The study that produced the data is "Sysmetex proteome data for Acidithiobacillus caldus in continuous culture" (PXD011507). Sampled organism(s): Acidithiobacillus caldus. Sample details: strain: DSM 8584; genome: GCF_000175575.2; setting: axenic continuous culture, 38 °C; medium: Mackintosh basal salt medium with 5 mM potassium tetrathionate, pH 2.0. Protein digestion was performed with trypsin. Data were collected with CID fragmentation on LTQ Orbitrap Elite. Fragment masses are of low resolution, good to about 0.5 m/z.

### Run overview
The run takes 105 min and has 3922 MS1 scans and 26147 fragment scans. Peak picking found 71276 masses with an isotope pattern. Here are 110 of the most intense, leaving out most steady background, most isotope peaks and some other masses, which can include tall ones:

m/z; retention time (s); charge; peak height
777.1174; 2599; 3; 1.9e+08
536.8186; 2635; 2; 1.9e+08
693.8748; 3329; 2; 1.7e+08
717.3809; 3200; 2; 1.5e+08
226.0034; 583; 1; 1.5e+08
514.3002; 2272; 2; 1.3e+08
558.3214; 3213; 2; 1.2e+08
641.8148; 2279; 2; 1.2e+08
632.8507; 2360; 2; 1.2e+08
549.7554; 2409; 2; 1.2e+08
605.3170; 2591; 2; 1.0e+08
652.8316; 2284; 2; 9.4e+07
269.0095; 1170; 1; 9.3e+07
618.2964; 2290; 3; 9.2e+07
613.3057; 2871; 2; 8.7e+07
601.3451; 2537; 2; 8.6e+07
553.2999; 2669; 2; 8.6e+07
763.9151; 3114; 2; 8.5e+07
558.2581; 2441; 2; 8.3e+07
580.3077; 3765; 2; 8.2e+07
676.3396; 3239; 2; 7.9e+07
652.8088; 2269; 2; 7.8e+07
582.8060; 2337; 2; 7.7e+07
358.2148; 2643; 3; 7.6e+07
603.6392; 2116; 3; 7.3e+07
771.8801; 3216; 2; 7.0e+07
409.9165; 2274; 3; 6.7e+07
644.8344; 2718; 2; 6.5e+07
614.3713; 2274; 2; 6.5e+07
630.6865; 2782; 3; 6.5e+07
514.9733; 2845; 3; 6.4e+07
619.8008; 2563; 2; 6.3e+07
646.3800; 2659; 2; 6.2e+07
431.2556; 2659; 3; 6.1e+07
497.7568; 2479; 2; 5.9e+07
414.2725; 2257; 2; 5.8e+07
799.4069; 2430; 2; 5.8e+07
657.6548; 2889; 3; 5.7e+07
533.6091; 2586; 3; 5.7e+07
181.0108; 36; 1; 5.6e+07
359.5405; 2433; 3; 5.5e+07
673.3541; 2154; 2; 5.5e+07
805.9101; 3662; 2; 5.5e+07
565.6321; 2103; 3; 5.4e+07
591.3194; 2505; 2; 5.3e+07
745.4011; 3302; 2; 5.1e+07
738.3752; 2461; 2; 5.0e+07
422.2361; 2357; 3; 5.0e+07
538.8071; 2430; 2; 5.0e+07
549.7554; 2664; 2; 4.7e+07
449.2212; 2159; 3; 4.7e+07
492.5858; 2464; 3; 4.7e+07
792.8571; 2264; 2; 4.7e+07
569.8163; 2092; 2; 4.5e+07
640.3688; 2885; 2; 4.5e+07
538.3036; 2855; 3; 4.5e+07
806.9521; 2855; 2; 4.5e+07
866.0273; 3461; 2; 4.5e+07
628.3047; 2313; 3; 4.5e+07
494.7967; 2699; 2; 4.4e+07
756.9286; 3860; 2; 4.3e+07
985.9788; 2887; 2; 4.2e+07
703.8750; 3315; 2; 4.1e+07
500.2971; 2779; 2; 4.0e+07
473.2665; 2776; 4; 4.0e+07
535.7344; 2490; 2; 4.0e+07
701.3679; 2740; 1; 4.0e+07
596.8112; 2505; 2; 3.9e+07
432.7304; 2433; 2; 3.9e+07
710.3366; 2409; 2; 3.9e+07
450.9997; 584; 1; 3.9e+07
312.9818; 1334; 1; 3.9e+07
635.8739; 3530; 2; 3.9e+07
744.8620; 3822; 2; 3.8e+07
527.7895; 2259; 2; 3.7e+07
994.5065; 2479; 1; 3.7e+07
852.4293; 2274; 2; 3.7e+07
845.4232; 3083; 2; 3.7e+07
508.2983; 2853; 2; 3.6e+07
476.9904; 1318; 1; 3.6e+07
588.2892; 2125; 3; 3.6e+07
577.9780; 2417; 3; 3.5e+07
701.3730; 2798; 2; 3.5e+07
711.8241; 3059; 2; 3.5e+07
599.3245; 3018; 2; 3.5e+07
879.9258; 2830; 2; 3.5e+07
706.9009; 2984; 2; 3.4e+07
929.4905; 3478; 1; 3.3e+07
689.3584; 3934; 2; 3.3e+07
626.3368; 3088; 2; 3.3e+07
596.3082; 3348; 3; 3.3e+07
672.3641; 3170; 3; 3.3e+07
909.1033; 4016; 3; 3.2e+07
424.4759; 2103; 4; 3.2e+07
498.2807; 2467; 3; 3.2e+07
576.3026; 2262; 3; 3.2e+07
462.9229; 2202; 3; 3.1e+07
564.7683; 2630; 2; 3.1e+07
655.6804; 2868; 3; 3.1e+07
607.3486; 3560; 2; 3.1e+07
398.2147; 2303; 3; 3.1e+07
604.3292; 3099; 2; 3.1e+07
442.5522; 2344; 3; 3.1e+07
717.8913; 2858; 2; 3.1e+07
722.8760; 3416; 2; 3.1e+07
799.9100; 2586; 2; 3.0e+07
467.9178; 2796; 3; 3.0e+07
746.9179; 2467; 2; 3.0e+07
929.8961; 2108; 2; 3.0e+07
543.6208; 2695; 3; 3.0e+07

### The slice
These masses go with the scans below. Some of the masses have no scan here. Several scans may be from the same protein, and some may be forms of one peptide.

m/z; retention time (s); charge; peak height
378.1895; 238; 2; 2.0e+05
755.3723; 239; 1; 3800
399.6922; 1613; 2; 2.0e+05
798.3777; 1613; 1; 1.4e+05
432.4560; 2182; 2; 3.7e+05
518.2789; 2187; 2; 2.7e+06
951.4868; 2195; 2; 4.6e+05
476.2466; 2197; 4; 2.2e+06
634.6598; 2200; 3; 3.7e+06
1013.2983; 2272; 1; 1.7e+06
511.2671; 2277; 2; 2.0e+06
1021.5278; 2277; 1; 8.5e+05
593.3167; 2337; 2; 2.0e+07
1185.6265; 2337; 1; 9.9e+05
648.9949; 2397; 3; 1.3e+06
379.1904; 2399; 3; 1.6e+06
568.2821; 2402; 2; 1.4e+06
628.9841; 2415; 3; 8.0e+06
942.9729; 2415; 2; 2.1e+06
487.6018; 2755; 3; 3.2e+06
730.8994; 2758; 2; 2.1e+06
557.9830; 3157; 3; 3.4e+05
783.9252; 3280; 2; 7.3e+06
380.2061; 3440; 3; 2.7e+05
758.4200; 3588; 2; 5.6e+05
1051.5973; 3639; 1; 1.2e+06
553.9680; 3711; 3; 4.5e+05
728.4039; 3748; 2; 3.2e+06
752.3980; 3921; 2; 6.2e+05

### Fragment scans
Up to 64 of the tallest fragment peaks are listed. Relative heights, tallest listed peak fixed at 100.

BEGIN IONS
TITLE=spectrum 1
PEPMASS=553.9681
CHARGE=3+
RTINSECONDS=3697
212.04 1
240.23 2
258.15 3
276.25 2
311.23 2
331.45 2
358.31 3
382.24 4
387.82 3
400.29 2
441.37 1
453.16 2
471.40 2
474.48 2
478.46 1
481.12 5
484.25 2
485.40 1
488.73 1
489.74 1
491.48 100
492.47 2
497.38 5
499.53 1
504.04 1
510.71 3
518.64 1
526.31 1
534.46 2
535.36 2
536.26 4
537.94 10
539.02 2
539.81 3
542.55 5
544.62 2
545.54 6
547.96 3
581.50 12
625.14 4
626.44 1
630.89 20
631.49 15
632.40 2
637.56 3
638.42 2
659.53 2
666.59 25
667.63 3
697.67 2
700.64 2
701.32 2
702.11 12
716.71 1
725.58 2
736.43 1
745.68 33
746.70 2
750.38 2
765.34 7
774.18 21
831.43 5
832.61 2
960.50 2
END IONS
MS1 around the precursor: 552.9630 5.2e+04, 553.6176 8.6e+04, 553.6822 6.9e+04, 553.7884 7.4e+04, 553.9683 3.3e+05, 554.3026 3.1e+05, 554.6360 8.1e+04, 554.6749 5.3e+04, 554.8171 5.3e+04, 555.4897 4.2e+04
Fragment assignments: 537.94 is y9^2+, 581.50 is y10^2+ +S, 630.89 is y11^2+ +V, 666.59 is y12^2+ +A, 702.11 is y13^2+ +A, 745.68 is y14^2+ +S, 774.18 is y15^2+ +G, 258.15 is b3 +LGS, 491.48 is y14-H2O^3+, 311.23 is b4-H2O
Putative IDs:
- LGSAAVSGLLAEMERR | 99%
Protein: Pyridine nucleotide-disulfide oxidoreductase (BAE27_15870, A0A1E7YIQ5)

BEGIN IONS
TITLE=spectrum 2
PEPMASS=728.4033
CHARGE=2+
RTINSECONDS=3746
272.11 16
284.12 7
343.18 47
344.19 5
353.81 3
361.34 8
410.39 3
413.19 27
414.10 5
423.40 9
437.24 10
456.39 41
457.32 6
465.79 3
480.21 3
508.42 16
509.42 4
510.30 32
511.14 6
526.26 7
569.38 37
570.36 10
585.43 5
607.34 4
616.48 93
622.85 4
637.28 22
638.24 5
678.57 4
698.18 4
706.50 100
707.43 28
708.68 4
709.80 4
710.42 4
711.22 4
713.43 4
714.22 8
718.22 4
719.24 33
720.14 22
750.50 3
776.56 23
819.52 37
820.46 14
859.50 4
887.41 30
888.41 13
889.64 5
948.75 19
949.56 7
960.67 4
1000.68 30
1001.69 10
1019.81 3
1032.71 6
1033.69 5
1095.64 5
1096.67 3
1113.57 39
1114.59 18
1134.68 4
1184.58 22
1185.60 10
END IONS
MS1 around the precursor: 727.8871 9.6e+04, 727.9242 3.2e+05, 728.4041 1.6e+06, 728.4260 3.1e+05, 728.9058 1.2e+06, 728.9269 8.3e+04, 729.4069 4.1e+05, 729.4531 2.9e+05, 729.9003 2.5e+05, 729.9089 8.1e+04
Fragment assignments: 272.11 is y2 +PR, 343.18 is y3 +A, 456.39 is y4 +L, 569.38 is y5 +L, 706.50 is y6 +H, 353.81 is y6^2+, 819.52 is y7 +I, 410.39 is y7^2+, 948.75 is y8 +E, 510.30 is y9^2+ +A, 1134.68 is y10 +D, 616.48 is y11^2+ +P, 437.24 is b4, 508.42 is b5 +A, 637.28 is b6 +E, 750.50 is b7 +I, 887.41 is b8 +H, 1000.68 is b9 +L, 1113.57 is b10 +L, 1184.58 is b11 +A, 1095.64 is b10-H2O, 480.21 is a5, 859.50 is a8, 719.24 is parent-H2O^2+, 457.32 is y4 isotope, 509.42 is b5 isotope, 570.36 is y5 isotope, 638.24 is b6 isotope, 707.43 is y6 isotope, 820.46 is y7 isotope, 888.41 is b8 isotope, 949.56 is y8 isotope, 1001.69 is b9 isotope, 1114.59 is b10 isotope, 1185.60 is b11 isotope
Putative IDs:
- (pyro)-QLPDAEIHLLAPR | 99%
Protein: Pyridine nucleotide-disulfide oxidoreductase (BAE27_15870, A0A1E7YIQ5)

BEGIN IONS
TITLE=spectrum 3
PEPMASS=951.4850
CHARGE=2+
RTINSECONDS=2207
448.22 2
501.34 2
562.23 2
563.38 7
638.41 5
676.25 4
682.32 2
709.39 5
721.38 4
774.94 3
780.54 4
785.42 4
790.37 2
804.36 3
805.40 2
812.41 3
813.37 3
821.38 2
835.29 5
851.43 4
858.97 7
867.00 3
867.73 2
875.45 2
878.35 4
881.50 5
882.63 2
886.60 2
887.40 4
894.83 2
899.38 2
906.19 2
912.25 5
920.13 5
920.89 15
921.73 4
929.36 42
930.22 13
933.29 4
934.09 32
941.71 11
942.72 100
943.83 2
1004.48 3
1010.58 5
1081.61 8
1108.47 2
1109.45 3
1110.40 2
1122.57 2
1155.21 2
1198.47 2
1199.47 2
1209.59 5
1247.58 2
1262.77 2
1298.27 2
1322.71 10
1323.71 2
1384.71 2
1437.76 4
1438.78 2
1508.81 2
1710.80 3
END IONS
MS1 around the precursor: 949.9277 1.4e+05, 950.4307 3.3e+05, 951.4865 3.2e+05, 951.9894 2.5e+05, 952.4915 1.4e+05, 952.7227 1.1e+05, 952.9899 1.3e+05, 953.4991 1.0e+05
Fragment assignments: 501.34 is y4, 638.41 is y5 +H, 709.39 is y6 +A, 780.54 is y7 +A, 881.50 is y8 +T, 1010.58 is y9 +E, 1081.61 is y10 +A, 1209.59 is y11 +Q, 1322.71 is y12 +L, 1437.76 is y13 +D, 858.97 is y16^2+ +HAA, 887.40 is y17^2+ +G, 821.38 is b8, 1122.57 is b11 +AET, 448.22 is b5-NH3, 562.23 is b6-H2O, 563.38 is b6-NH3, 676.25 is b7-NH3, 804.36 is b8-NH3, 875.45 is b9-NH3, 1004.48 is b10-NH3, 1247.58 is b13-NH3, 1710.80 is b17-NH3, 942.72 is parent-H2O^2+, 805.40 is b8-NH3 isotope, 882.63 is y8 isotope, 1323.71 is y12 isotope, 1438.78 is y13 isotope
Putative IDs:
- QGHAADLQAETAAHNIVR | 99%
Protein: Pyridine nucleotide-disulfide oxidoreductase (BAE27_15870, A0A1E7YIQ5)

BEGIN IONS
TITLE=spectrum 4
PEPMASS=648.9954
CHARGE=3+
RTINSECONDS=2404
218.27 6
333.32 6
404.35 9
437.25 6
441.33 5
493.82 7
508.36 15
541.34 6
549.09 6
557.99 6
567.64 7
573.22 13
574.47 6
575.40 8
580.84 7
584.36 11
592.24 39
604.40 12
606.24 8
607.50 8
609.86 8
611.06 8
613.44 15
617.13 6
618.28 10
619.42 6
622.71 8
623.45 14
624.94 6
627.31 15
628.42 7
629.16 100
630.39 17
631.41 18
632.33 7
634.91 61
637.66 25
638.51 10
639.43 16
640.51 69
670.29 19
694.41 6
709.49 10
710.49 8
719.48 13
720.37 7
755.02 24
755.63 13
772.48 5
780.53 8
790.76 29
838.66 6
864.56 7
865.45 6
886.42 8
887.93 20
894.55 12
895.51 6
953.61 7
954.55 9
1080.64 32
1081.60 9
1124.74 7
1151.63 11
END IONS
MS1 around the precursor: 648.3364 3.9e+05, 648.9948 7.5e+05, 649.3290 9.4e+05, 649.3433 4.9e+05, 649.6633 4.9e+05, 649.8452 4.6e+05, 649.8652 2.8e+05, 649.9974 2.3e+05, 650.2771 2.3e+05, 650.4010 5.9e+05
Fragment assignments: 709.49 is y6, 780.53 is y7 +A, 441.33 is y8^2+ +T, 541.34 is y10^2+ +AE, 719.48 is y13^2+ +DLQ, 755.02 is y14^2+ +A, 790.76 is y15^2+ +A, 573.22 is y16^3+ +H, 887.93 is y17^2+ +G, 592.24 is y17^3+, 437.25 is b4, 508.36 is b5 +A, 623.45 is b6 +D, 886.42 is b17^2+, 606.24 is b6-NH3, 609.86 is b12-H2O^2+
Putative IDs:
- (carb)-QGHAADLQAETAAHNIVR | 80%
- none of these | 20%
Protein: Pyridine nucleotide-disulfide oxidoreductase (BAE27_15870, A0A1E7YIQ5), if the peptide is right

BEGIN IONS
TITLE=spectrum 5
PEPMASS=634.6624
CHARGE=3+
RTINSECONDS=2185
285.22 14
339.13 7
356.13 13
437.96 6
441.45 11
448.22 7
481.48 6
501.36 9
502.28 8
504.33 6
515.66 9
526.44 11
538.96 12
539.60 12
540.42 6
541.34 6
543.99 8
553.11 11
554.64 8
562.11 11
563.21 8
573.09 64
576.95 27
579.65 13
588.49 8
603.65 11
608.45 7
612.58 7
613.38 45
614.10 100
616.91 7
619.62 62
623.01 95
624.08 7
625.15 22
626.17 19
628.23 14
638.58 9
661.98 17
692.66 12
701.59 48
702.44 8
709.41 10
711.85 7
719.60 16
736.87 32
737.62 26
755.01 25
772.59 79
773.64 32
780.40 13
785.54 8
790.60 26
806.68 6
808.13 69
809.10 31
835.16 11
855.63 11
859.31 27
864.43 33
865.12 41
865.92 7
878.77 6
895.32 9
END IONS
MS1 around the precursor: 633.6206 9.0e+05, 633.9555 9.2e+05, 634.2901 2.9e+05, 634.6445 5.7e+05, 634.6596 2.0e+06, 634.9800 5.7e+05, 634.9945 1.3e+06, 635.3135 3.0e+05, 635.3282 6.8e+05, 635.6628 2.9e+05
The same neutral mass as scan 3, in a different charge state and at about the same time. Recurring here: scan 3's y4, y6, y7 and y16^2+.
Fragment assignments: 501.36 is y4, 709.41 is y6 +AH, 780.40 is y7 +A, 441.45 is y8^2+ +T, 661.98 is y12^2+, 719.60 is y13^2+ +D, 755.01 is y14^2+ +A, 790.60 is y15^2+ +A, 859.31 is y16^2+ +H, 573.09 is y16^3+, 701.59 is b14^2+, 864.43 is b17^2+ +NIV, 448.22 is b5-NH3, 588.49 is b12-H2O^2+, 855.63 is b17-H2O^2+, 562.11 is b11^2+ or b6-H2O
Putative IDs:
- QGHAADLQAETAAHNIVR | 99%
Protein: Pyridine nucleotide-disulfide oxidoreductase (BAE27_15870, A0A1E7YIQ5)

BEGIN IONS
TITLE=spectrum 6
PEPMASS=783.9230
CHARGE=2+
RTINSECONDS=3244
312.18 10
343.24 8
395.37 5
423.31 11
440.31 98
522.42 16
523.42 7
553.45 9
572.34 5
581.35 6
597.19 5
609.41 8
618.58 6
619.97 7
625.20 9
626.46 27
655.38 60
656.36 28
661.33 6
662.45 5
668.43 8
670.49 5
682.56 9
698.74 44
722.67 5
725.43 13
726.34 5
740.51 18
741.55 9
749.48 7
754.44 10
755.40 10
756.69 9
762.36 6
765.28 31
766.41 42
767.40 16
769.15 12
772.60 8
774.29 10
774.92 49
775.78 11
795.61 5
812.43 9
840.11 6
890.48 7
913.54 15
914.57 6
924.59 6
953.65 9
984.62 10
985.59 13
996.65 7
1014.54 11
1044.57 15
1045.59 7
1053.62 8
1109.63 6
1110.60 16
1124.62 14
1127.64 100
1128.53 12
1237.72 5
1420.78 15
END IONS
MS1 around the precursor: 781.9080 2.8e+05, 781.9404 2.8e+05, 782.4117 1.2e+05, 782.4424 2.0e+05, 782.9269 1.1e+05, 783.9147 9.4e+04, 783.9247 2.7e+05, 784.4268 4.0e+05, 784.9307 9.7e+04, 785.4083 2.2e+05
Fragment assignments: 343.24 is y3 +PVK, 440.31 is y4 +P, 553.45 is y5 +L, 682.56 is y6 +E, 795.61 is y7 +L, 924.59 is y8 +E, 1053.62 is y9 +E, 1124.62 is y10 +A, 1237.72 is y11 +I, 1014.54 is b9, 1127.64 is b10 +L, 1420.78 is b13 +PPV, 423.31 is y4-NH3, 312.18 is b3-H2O, 625.20 is b6-H2O, 626.46 is b6-NH3, 754.44 is b7-H2O, 996.65 is b9-H2O, 1109.63 is b10-H2O, 1110.60 is b10-NH3, 774.92 is parent-H2O^2+, 1128.53 is b10 isotope
Putative IDs:
- NSQIAEELELPPVK | 99%
Protein: Iron-sulfur cluster assembly scaffold protein IscU (BAE27_13595, A0A1E7YX71)

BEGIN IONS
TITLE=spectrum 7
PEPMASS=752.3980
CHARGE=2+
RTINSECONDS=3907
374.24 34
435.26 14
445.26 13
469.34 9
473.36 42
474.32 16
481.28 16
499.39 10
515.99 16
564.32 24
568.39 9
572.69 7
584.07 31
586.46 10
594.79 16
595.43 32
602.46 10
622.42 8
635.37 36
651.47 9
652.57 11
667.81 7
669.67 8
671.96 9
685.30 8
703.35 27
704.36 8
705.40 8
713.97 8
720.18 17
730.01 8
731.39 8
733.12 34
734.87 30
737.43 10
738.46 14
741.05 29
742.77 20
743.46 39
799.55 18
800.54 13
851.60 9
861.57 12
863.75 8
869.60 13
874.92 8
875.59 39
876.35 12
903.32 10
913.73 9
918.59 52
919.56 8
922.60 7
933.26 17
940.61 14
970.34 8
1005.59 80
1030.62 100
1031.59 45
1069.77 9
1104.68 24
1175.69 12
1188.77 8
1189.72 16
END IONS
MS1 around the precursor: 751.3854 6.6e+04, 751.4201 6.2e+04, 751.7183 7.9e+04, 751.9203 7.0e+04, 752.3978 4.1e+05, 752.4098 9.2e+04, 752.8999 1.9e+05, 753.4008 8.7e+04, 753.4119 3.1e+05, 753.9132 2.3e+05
Fragment assignments: 435.26 is y3 +MER, 564.32 is y4 +E, 635.37 is y5 +A, 861.57 is y7 +LL, 918.59 is y8 +G, 1005.59 is y9 +S, 1104.68 is y10 +V, 1175.69 is y11 +A, 499.39 is b6, 586.46 is b7 +S, 869.60 is b10 +GLL, 940.61 is b11 +A, 1069.77 is b12 +E, 731.39 is y6-NH3, 481.28 is b6-H2O, 568.39 is b7-H2O, 738.46 is b9-H2O, 851.60 is b10-H2O, 922.60 is b11-H2O, 743.46 is parent-H2O^2+, 919.56 is y8 isotope
Putative IDs:
- LGSAAVSGLLAEMER | 99%
Protein: Pyridine nucleotide-disulfide oxidoreductase (BAE27_15870, A0A1E7YIQ5)

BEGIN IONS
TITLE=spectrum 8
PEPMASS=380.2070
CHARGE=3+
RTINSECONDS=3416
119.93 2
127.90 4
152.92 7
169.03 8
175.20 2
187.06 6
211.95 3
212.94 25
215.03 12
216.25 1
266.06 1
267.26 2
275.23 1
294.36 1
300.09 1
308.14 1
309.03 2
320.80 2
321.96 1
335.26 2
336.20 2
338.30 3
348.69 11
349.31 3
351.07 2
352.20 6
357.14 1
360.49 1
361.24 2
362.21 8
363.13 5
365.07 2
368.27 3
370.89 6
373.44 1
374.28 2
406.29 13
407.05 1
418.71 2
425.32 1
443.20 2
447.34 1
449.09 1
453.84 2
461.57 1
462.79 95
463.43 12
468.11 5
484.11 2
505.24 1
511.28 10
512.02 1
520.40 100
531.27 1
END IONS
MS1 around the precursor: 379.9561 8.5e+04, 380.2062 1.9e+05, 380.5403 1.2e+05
Fragment assignments: 348.69 is y5^2+, 406.29 is y6^2+ +D, 462.79 is y7^2+ +L, 520.40 is y8^2+ +D, 215.03 is b2 +VD, 443.20 is b4 +LD, 511.28 is y8-H2O^2+, 187.06 is a2
Putative IDs:
- VDLDAFFRR | 90%
Protein: Pyridine nucleotide-disulfide oxidoreductase (BAE27_15870, A0A1E7YIQ5)

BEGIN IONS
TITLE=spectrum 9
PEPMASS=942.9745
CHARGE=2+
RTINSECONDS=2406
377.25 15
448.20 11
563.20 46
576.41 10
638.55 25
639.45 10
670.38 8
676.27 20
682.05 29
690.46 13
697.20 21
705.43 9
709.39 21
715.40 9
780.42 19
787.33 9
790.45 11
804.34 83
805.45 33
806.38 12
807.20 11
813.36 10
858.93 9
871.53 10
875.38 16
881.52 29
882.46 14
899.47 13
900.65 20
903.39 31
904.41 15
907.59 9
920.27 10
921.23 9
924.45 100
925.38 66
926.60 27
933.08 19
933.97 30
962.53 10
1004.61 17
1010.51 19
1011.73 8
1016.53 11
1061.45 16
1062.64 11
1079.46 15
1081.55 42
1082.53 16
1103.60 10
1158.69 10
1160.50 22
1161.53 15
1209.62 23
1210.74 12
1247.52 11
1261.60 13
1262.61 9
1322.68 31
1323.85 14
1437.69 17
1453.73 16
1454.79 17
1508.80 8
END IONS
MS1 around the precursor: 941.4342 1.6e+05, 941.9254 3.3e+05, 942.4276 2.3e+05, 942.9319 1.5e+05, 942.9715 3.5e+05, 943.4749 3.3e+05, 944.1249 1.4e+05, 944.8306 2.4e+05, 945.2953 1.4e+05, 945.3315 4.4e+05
Compared with scan 3, this peptide measures about 17.02 Da lighter. The peaks in common include that scan's y7, y8, y9, y10, y11, y12, y13 and y16^2+. Shifted by that mass: scan 3's b8 to 804.34.
Fragment assignments: 709.39 is y6, 780.42 is y7 +A, 881.52 is y8 +T, 1010.51 is y9 +E, 1081.55 is y10 +A, 1209.62 is y11 +Q, 1322.68 is y12 +L, 1437.69 is y13 +D, 1508.80 is y14 +A, 790.45 is y15^2+ +A, 858.93 is y16^2+ +H, 377.25 is b4, 448.20 is b5 +A, 563.20 is b6 +D, 676.27 is b7 +L, 804.34 is b8 +Q, 875.38 is b9 +A, 1247.52 is b13, 787.33 is b8-NH3, 933.97 is parent-H2O^2+, 805.45 is b8 isotope, 882.46 is y8 isotope, 1082.53 is y10 isotope, 1210.74 is y11 isotope, 1323.85 is y12 isotope
Putative IDs:
- (pyro)-QGHAADLQAETAAHNIVR | 99%
Protein: Pyridine nucleotide-disulfide oxidoreductase (BAE27_15870, A0A1E7YIQ5)

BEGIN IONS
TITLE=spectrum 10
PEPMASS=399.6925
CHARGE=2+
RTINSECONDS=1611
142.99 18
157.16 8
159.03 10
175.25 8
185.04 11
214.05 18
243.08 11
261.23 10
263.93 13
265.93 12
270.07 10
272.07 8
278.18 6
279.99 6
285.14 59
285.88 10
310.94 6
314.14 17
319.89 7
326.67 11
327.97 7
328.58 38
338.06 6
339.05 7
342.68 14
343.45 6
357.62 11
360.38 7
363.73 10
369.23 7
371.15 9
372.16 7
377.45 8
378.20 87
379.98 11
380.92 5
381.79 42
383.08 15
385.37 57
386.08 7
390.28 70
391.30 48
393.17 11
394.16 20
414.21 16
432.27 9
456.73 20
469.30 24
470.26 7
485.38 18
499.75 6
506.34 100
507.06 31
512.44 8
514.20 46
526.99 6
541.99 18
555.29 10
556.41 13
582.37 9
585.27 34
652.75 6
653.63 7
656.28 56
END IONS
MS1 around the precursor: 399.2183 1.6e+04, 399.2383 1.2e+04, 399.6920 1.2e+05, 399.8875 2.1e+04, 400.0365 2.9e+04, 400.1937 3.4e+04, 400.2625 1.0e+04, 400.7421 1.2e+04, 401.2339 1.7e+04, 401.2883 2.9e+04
Fragment assignments: 243.08 is y2 +SH, 314.14 is y3 +A, 385.37 is y4 +A, 514.20 is y5 +E, 585.27 is y6 +A, 656.28 is y7 +A, 328.58 is y7^2+, 142.99 is b1 +(carb)-V, 214.05 is b2 +A, 285.14 is b3 +A, 414.21 is b4 +E, 556.41 is b6 +AA
Putative IDs:
- (carb)-VAAEAASH | 85%
- none of these | 15%
Protein: Iron-sulfur cluster assembly scaffold protein IscU (BAE27_13595, A0A1E7YX71)

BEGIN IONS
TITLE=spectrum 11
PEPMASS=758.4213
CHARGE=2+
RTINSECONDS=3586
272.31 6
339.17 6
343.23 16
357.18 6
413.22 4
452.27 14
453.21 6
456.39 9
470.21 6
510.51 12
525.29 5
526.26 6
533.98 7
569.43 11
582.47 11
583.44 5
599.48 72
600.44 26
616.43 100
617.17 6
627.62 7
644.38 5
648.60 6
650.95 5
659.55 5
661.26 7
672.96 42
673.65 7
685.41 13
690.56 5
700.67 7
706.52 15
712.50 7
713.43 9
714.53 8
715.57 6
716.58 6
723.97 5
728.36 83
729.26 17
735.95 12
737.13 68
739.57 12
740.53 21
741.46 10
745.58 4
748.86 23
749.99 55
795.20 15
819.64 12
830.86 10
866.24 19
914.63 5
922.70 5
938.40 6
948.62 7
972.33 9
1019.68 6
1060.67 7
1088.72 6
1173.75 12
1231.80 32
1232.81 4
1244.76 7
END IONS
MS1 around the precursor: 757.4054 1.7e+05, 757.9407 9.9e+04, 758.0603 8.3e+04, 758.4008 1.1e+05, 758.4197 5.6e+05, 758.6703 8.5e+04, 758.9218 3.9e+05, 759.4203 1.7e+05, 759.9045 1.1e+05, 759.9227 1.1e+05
Compared with scan 2, this peptide measures about 60.04 Da heavier. The peaks in common include that scan's y3, y4, y5, y6, y7, y8, y9^2+ and y11^2+. Shifted by that mass: scan 2's b9 to 1060.67, b10 to 1173.75, b11 to 1244.76.
Fragment assignments: 272.31 is y2 +PR, 343.23 is y3 +A, 456.39 is y4 +L, 569.43 is y5 +L, 706.52 is y6 +H, 819.64 is y7 +I, 948.62 is y8 +E, 1019.68 is y9 +A, 510.51 is y9^2+, 1231.80 is y11 +PD, 616.43 is y11^2+, 672.96 is y12^2+ +L, 1060.67 is b9, 1173.75 is b10 +L, 1244.76 is b11 +A, 1232.81 is y11 isotope
Putative IDs:
- (carb)-QLPDAEIHLLAPR | 85%
- none of these | 15%
Protein: Pyridine nucleotide-disulfide oxidoreductase (BAE27_15870, A0A1E7YIQ5)

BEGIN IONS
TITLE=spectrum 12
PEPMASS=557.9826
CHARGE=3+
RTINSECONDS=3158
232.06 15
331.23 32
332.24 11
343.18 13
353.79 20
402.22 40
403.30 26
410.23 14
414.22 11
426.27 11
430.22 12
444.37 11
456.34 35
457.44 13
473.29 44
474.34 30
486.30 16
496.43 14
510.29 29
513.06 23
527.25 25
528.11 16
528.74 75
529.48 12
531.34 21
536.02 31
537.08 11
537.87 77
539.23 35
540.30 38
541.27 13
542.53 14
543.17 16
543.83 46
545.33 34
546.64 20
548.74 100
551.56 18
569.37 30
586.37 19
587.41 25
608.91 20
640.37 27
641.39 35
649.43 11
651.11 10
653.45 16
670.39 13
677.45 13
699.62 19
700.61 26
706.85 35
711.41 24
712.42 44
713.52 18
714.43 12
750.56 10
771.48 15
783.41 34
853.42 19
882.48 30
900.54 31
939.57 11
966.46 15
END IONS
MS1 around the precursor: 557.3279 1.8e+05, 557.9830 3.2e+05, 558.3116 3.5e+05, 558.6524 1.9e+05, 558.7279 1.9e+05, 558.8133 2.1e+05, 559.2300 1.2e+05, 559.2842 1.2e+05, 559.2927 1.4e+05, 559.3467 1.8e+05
Compared with scan 11, this peptide measures about 156.10 Da heavier. The peaks in common include that scan's y3, y4 and y5.
Fragment assignments: 343.18 is y3 +APR, 456.34 is y4 +L, 569.37 is y5 +L, 410.23 is y7^2+ +IH, 653.45 is b5, 853.42 is b7 +AE, 966.46 is b8 +I, 608.91 is b10^2+ +HL, 510.29 is y9^2+ or a4, 457.44 is y4 isotope
Putative IDs:
- (carb)-RQLPDAEIHLLAPR | 80%
- none of these | 20%
Protein: Pyridine nucleotide-disulfide oxidoreductase (BAE27_15870, A0A1E7YIQ5), if the peptide is right

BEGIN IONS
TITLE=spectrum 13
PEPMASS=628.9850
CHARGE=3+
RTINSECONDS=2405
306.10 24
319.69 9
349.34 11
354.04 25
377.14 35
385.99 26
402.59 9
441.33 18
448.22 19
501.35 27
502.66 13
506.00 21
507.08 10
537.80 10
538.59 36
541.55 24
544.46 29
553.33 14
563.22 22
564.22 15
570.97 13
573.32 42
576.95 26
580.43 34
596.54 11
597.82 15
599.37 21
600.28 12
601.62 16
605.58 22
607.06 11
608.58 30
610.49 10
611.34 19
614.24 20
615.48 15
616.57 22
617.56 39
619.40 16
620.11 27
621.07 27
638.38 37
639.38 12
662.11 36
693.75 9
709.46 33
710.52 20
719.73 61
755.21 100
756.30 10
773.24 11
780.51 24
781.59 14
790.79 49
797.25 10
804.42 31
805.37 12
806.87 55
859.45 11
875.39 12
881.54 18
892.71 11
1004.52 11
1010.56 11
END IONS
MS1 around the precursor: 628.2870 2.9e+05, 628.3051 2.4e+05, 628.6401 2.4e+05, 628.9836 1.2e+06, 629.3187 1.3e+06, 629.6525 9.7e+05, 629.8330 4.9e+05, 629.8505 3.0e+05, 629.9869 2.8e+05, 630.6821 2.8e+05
The same neutral mass as scan 9, in a different charge state and at about the same time. Recurring here: scan 9's b6, b8, b9, y6, y7, y8, y9 and y15^2+.
Fragment assignments: 501.35 is y4, 638.38 is y5 +H, 709.46 is y6 +A, 780.51 is y7 +A, 881.54 is y8 +T, 1010.56 is y9 +E, 506.00 is y9^2+, 541.55 is y10^2+ +A, 605.58 is y11^2+ +Q, 662.11 is y12^2+ +L, 719.73 is y13^2+ +D, 755.21 is y14^2+ +A, 790.79 is y15^2+ +A, 573.32 is y16^3+ +H, 306.10 is b3 +(pyro)-QGH, 377.14 is b4 +A, 448.22 is b5 +A, 563.22 is b6 +D, 804.42 is b8 +LQ, 875.39 is b9 +A, 1004.52 is b10 +E, 502.66 is b10^2+, 553.33 is b11^2+ +T, 806.87 is b16^2+, 639.38 is y5 isotope, 710.52 is y6 isotope, 781.59 is y7 isotope, 805.37 is b8 isotope
Putative IDs:
- (pyro)-QGHAADLQAETAAHNIVR | 99%
Protein: Pyridine nucleotide-disulfide oxidoreductase (BAE27_15870, A0A1E7YIQ5)

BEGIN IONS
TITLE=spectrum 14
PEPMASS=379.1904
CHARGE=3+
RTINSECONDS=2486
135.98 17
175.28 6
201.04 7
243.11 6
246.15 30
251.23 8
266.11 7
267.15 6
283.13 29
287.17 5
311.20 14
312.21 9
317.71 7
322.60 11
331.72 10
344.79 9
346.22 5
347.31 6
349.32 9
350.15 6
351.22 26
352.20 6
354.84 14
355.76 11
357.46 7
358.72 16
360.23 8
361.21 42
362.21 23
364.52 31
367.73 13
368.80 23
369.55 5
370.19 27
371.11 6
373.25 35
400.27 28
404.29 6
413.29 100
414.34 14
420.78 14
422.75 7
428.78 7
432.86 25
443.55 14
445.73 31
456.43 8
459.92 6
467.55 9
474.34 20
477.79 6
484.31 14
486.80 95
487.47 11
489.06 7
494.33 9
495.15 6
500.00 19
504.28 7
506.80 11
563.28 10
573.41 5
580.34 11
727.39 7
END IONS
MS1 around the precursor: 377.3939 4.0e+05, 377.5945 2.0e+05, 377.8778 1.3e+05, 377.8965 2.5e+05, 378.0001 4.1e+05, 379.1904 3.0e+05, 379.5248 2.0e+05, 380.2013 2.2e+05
Fragment assignments: 175.28 is y1 +R, 246.15 is y2 +A, 361.21 is y3 +D, 474.34 is y4 +L, 573.41 is y5 +V, 287.17 is y5^2+, 413.29 is y7^2+ +DH, 486.80 is y8^2+ +F, 311.20 is b2 +YF, 563.28 is b4 +DH, 331.72 is b5^2+ +V, 445.73 is b7^2+ +LD, 283.13 is a2, 373.25 is parent-H2O^3+
Putative IDs:
- YFDHVLDAR | 99%
Protein: Ribosome hibernation promoting factor (BAE27_07875, A0A1E7YMW1)

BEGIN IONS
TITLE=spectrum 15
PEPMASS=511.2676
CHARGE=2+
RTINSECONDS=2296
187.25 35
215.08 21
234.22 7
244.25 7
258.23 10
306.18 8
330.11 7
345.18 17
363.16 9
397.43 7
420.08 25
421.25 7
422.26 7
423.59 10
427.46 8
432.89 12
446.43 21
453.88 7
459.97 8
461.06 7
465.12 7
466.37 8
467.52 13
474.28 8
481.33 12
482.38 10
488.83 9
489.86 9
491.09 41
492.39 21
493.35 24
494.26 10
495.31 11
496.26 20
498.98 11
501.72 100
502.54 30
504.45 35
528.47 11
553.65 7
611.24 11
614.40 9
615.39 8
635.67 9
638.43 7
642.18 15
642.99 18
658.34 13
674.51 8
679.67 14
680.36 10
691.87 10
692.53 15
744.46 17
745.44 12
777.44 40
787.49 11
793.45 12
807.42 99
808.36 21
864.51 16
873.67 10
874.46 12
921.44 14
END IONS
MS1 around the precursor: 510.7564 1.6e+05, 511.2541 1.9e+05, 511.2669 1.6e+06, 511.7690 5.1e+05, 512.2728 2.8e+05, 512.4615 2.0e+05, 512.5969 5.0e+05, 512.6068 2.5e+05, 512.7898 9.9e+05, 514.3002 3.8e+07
Fragment assignments: 492.39 is y4, 692.53 is y6 +EA, 807.42 is y7 +D, 215.08 is b2 +TL, 330.11 is b3 +D, 474.28 is y4-H2O, 674.51 is y6-H2O, 744.46 is b7-H2O, 187.25 is a2, 808.36 is y7 isotope
Putative IDs:
- TLDEAMTIK | 95%
Protein: Iron-sulfur cluster assembly scaffold protein IscU (BAE27_13595, A0A1E7YX71)

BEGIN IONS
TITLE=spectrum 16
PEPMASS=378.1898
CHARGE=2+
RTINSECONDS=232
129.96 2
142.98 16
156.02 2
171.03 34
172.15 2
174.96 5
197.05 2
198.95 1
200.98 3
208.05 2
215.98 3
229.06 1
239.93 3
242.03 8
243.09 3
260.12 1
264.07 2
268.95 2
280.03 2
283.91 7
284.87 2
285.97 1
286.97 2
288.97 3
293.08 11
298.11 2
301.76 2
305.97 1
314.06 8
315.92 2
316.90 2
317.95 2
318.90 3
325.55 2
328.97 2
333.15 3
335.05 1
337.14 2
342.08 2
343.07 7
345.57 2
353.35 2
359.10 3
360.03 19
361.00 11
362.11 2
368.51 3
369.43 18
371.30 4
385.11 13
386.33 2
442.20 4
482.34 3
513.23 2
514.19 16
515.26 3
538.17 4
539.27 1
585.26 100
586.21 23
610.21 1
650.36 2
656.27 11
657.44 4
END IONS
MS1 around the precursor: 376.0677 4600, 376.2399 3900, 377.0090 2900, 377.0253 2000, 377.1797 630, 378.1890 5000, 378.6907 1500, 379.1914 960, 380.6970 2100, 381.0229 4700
Relative to scan 10, the neutral mass is about 43.01 Da lighter. Shared peaks include scan 10's y2, y3, y4, y5, y6 and y7. Shifted by that mass: that scan's b2 to 171.03, b3 to 242.03, b4 to 371.30, b6 to 513.23.
Fragment assignments: 243.09 is y2 +SH, 314.06 is y3 +A, 385.11 is y4 +A, 514.19 is y5 +E, 585.26 is y6 +A, 293.08 is y6^2+, 656.27 is y7 +A, 171.03 is b2 +VA, 242.03 is b3 +A, 371.30 is b4 +E, 442.20 is b5 +A, 513.23 is b6 +A, 142.98 is a2, 369.43 is parent-H2O^2+, 515.26 is y5 isotope, 586.21 is y6 isotope, 657.44 is y7 isotope
Putative IDs:
- VAAEAASH | 99%
Protein: Iron-sulfur cluster assembly scaffold protein IscU (BAE27_13595, A0A1E7YX71)

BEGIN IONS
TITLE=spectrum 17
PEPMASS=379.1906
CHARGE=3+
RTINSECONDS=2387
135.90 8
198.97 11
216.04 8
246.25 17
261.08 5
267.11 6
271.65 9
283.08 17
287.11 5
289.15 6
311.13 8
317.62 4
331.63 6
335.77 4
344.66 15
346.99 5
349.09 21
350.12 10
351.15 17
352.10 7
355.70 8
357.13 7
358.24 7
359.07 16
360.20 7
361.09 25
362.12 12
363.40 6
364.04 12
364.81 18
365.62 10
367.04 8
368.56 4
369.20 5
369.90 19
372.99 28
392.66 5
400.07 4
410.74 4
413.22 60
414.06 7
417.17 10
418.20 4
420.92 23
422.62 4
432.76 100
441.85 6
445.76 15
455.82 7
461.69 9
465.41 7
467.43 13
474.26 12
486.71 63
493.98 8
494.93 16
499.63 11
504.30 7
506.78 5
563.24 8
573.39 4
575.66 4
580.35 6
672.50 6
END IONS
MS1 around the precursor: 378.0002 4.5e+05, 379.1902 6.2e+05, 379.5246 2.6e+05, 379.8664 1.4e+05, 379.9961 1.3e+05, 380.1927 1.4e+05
Same precursor as scan 14, but 2 min earlier. Shared peaks include scan 14's b4, b7^2+, y2, y3, y4, y5, y7^2+ and y8^2+.
Fragment assignments: 246.25 is y2 +AR, 361.09 is y3 +D, 474.26 is y4 +L, 573.39 is y5 +V, 355.70 is y6^2+ +H, 413.22 is y7^2+ +D, 486.71 is y8^2+ +F, 311.13 is b2 +YF, 563.24 is b4 +DH, 445.76 is b7^2+ +VLD, 283.08 is a2
Putative IDs:
- YFDHVLDAR | 99%
Protein: Ribosome hibernation promoting factor (BAE27_07875, A0A1E7YMW1)

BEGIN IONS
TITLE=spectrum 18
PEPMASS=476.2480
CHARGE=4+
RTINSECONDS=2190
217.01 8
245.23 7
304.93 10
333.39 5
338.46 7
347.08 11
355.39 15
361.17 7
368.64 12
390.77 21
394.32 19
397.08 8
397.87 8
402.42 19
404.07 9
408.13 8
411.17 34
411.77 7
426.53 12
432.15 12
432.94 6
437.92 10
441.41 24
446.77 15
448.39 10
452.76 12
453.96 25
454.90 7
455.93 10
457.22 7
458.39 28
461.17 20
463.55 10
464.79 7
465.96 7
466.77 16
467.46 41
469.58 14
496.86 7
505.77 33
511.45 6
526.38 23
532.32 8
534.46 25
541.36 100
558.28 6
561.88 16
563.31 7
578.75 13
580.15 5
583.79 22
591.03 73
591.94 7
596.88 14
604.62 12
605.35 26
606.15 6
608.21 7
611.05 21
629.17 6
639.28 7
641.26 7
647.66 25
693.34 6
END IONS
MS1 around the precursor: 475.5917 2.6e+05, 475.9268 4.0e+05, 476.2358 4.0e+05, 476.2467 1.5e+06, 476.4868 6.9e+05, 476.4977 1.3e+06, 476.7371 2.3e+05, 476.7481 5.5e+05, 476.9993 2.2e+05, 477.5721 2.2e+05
Compared with scan 9, the neutral mass is about 17.03 Da heavier. Moved by the same mass: that scan's b4 to 394.32, b6 to 580.15, b7 to 693.34.
Fragment assignments: 505.77 is y9^2+, 541.36 is y10^2+ +A, 605.35 is y11^2+ +Q, 394.32 is b4, 580.15 is b6 +AD, 693.34 is b7 +L, 411.17 is b8^2+ +Q, 446.77 is b9^2+ +A, 511.45 is b10^2+ +E, 561.88 is b11^2+ +T
Putative IDs:
- QGHAADLQAETAAHNIVR | 99%
Protein: Pyridine nucleotide-disulfide oxidoreductase (BAE27_15870, A0A1E7YIQ5)

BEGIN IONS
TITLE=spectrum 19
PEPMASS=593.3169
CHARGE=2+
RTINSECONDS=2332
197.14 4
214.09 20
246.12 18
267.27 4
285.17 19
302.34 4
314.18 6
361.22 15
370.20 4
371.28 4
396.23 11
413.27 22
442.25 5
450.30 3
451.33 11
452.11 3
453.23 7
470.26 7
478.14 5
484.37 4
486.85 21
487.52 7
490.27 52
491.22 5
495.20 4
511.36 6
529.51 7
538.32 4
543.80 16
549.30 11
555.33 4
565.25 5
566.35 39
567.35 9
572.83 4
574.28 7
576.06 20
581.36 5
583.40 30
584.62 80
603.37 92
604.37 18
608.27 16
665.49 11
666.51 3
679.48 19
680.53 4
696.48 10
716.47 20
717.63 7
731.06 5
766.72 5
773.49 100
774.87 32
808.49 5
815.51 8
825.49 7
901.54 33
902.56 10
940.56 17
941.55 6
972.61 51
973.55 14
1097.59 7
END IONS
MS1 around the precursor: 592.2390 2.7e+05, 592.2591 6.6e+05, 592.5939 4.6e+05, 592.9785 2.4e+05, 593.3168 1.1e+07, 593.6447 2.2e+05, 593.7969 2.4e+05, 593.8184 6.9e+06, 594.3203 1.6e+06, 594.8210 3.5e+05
Fragment assignments: 246.12 is y2 +AR, 361.22 is y3 +D, 490.27 is y4 +E, 603.37 is y5 +I, 302.34 is y5^2+, 716.47 is y6 +I, 773.49 is y7 +G, 901.54 is y8 +Q, 451.33 is y8^2+, 972.61 is y9 +A, 486.85 is y9^2+, 543.80 is y10^2+ +N, 214.09 is b2 +VN, 285.17 is b3 +A, 413.27 is b4 +Q, 470.26 is b5 +G, 583.40 is b6 +I, 696.48 is b7 +I, 825.49 is b8 +E, 940.56 is b9 +D, 197.14 is b2-NH3, 267.27 is b3-H2O, 396.23 is b4-NH3, 453.23 is b5-NH3, 566.35 is b6-NH3, 679.48 is b7-NH3, 808.49 is b8-NH3, 555.33 is a6, 584.62 is parent-H2O^2+, 491.22 is y4 isotope, 567.35 is b6-NH3 isotope, 604.37 is y5 isotope, 680.53 is b7-NH3 isotope, 717.63 is y6 isotope, 902.56 is y8 isotope, 941.55 is b9 isotope, 973.55 is y9 isotope
Putative IDs:
- VNAQGIIEDAR | 99%
Protein: Iron-sulfur cluster assembly scaffold protein IscU (BAE27_13595, A0A1E7YX71)

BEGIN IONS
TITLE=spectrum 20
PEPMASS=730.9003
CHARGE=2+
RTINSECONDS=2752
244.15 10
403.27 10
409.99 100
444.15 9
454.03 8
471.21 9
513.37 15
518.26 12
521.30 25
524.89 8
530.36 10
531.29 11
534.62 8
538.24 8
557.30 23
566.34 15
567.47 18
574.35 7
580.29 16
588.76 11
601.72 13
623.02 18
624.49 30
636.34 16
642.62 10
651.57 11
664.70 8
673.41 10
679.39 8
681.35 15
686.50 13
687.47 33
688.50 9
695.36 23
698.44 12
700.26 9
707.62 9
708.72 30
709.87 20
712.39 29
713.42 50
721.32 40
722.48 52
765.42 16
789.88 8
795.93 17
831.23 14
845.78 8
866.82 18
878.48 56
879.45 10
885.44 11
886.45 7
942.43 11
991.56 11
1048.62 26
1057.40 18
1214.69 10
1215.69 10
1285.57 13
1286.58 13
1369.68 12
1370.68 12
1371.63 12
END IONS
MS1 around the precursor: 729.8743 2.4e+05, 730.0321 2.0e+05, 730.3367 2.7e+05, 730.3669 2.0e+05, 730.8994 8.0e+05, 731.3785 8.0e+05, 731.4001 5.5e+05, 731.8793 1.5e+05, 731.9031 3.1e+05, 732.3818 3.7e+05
Relative to scan 19, this peptide measures about 275.17 Da heavier. Shifted by that mass: that scan's y2 to 521.30 (y4 here), y3 to 636.34 (y5 here), y4 to 765.42 (y6 here), y5 to 878.48 (y7 here), y6 to 991.56 (y8 here).
Fragment assignments: 521.30 is y4, 636.34 is y5 +D, 765.42 is y6 +E, 878.48 is y7 +I, 991.56 is y8 +I, 1048.62 is y9 +G, 524.89 is y9^2+, 624.49 is y11^2+ +AQ, 681.35 is y12^2+ +N, 566.34 is b6-NH3, 679.39 is b7-NH3, 879.45 is y7 isotope
Putative IDs:
- VNAQGIIEDARFK | 99%
Protein: Iron-sulfur cluster assembly scaffold protein IscU (BAE27_13595, A0A1E7YX71)

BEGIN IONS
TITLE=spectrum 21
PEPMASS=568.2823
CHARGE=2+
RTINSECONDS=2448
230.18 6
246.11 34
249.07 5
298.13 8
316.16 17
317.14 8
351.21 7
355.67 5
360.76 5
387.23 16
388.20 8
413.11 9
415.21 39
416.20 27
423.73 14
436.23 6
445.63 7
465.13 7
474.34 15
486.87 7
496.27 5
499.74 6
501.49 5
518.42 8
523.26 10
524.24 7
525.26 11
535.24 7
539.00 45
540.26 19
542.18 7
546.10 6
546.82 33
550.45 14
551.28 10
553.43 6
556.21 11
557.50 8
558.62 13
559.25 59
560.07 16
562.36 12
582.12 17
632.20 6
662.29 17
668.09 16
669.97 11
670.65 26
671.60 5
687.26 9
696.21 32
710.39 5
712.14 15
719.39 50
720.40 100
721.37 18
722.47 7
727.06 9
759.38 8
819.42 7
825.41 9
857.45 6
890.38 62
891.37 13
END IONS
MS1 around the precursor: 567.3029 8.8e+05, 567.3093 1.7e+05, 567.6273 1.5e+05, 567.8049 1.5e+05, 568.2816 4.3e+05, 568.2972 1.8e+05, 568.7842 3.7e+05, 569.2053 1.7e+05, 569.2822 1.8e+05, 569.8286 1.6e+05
The same neutral mass as scan 17, at another charge. The peaks in common include that scan's y2, y4, y6^2+ and y8^2+.
Fragment assignments: 246.11 is y2 +AR, 474.34 is y4 +LD, 710.39 is y6 +HV, 355.67 is y6^2+, 825.41 is y7 +D, 486.87 is y8^2+ +F, 662.29 is b5, 890.38 is b7 +LD, 535.24 is a4, 559.25 is parent-H2O^2+, 891.37 is b7 isotope
Putative IDs:
- YFDHVLDAR | 99%
Protein: Ribosome hibernation promoting factor (BAE27_07875, A0A1E7YMW1)

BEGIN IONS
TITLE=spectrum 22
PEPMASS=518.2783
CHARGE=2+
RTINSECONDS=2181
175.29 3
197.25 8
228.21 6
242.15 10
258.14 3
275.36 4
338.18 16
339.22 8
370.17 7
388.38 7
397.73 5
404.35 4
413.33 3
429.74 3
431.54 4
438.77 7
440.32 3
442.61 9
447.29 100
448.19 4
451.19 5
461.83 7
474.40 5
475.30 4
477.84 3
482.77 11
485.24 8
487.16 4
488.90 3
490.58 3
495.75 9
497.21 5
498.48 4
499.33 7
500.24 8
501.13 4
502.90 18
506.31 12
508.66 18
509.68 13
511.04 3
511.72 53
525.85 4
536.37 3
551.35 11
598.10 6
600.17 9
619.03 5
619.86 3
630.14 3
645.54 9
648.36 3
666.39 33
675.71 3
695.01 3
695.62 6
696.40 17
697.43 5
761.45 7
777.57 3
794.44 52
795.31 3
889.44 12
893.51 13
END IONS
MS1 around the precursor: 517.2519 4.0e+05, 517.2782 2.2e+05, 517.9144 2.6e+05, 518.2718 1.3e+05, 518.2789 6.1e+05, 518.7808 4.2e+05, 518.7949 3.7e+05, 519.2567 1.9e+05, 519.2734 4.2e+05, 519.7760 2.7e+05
Fragment assignments: 388.38 is y3 +LQK, 551.35 is y4 +Y, 666.39 is y5 +D, 794.44 is y6 +Q, 397.73 is y6^2+, 893.51 is y7 +V, 447.29 is y7^2+, 482.77 is y8^2+ +A, 242.15 is b3 +AAV, 370.17 is b4 +Q, 485.24 is b5 +D, 761.45 is b7 +YL, 889.44 is b8 +Q, 258.14 is y2-NH3, 795.31 is y6 isotope
Putative IDs:
- AAVQDYLQK | 99%
Protein: Iron-sulfur cluster assembly scaffold protein IscU (BAE27_13595, A0A1E7YX71)

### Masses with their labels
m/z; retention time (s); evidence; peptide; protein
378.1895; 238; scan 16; VAAEAASH; Iron-sulfur cluster assembly scaffold protein IscU (A0A1E7YX71)
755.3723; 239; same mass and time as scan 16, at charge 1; VAAEAASH; Iron-sulfur cluster assembly scaffold protein IscU (A0A1E7YX71)
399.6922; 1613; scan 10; (carb)-VAAEAASH; Iron-sulfur cluster assembly scaffold protein IscU (A0A1E7YX71)
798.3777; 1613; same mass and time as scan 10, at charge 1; (carb)-VAAEAASH; Iron-sulfur cluster assembly scaffold protein IscU (A0A1E7YX71)
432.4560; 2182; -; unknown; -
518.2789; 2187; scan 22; AAVQDYLQK; Iron-sulfur cluster assembly scaffold protein IscU (A0A1E7YX71)
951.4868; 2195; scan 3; QGHAADLQAETAAHNIVR; Pyridine nucleotide-disulfide oxidoreductase (A0A1E7YIQ5)
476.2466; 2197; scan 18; QGHAADLQAETAAHNIVR; Pyridine nucleotide-disulfide oxidoreductase (A0A1E7YIQ5)
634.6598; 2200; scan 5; QGHAADLQAETAAHNIVR; Pyridine nucleotide-disulfide oxidoreductase (A0A1E7YIQ5)
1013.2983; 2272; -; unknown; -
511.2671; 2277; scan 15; TLDEAMTIK; Iron-sulfur cluster assembly scaffold protein IscU (A0A1E7YX71)
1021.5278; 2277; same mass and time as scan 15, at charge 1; TLDEAMTIK; Iron-sulfur cluster assembly scaffold protein IscU (A0A1E7YX71)
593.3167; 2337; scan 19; VNAQGIIEDAR; Iron-sulfur cluster assembly scaffold protein IscU (A0A1E7YX71)
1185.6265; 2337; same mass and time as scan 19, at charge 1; VNAQGIIEDAR; Iron-sulfur cluster assembly scaffold protein IscU (A0A1E7YX71)
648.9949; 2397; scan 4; (carb)-QGHAADLQAETAAHNIVR (uncertain); Pyridine nucleotide-disulfide oxidoreductase (A0A1E7YIQ5), if the peptide is right
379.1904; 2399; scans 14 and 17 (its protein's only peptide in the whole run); YFDHVLDAR; Ribosome hibernation promoting factor (A0A1E7YMW1) (rests on one peptide)
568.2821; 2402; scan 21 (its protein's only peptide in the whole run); YFDHVLDAR; Ribosome hibernation promoting factor (A0A1E7YMW1) (rests on one peptide)
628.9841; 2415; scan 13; (pyro)-QGHAADLQAETAAHNIVR; Pyridine nucleotide-disulfide oxidoreductase (A0A1E7YIQ5)
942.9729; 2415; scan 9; (pyro)-QGHAADLQAETAAHNIVR; Pyridine nucleotide-disulfide oxidoreductase (A0A1E7YIQ5)
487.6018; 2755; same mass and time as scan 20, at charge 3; VNAQGIIEDARFK; Iron-sulfur cluster assembly scaffold protein IscU (A0A1E7YX71)
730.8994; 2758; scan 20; VNAQGIIEDARFK; Iron-sulfur cluster assembly scaffold protein IscU (A0A1E7YX71)
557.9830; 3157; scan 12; (carb)-RQLPDAEIHLLAPR (uncertain); Pyridine nucleotide-disulfide oxidoreductase (A0A1E7YIQ5), if the peptide is right
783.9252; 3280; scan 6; NSQIAEELELPPVK; Iron-sulfur cluster assembly scaffold protein IscU (A0A1E7YX71)
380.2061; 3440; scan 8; VDLDAFFRR; Pyridine nucleotide-disulfide oxidoreductase (A0A1E7YIQ5)
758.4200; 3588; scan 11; (carb)-QLPDAEIHLLAPR; Pyridine nucleotide-disulfide oxidoreductase (A0A1E7YIQ5)
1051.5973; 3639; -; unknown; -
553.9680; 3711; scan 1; LGSAAVSGLLAEMERR; Pyridine nucleotide-disulfide oxidoreductase (A0A1E7YIQ5)
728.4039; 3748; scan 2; (pyro)-QLPDAEIHLLAPR; Pyridine nucleotide-disulfide oxidoreductase (A0A1E7YIQ5)
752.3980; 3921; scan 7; LGSAAVSGLLAEMER; Pyridine nucleotide-disulfide oxidoreductase (A0A1E7YIQ5)

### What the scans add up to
- Scans 1, 2, 3, 5, 7, 8, 9, 11, 13 and 18: 5 peptides of Pyridine nucleotide-disulfide oxidoreductase (BAE27_15870, A0A1E7YIQ5). These scans cover residues 23-35, 59-67, 197-212 and 300-317 of its 377 residues. Scans 4 and 12 may belong here too.
- Scans 6, 10, 15, 16, 19, 20 and 22: 6 peptides of Iron-sulfur cluster assembly scaffold protein IscU (BAE27_13595, A0A1E7YX71). These scans cover residues 47-59, 81-103, 116-124 and 134-141 of its 141 residues.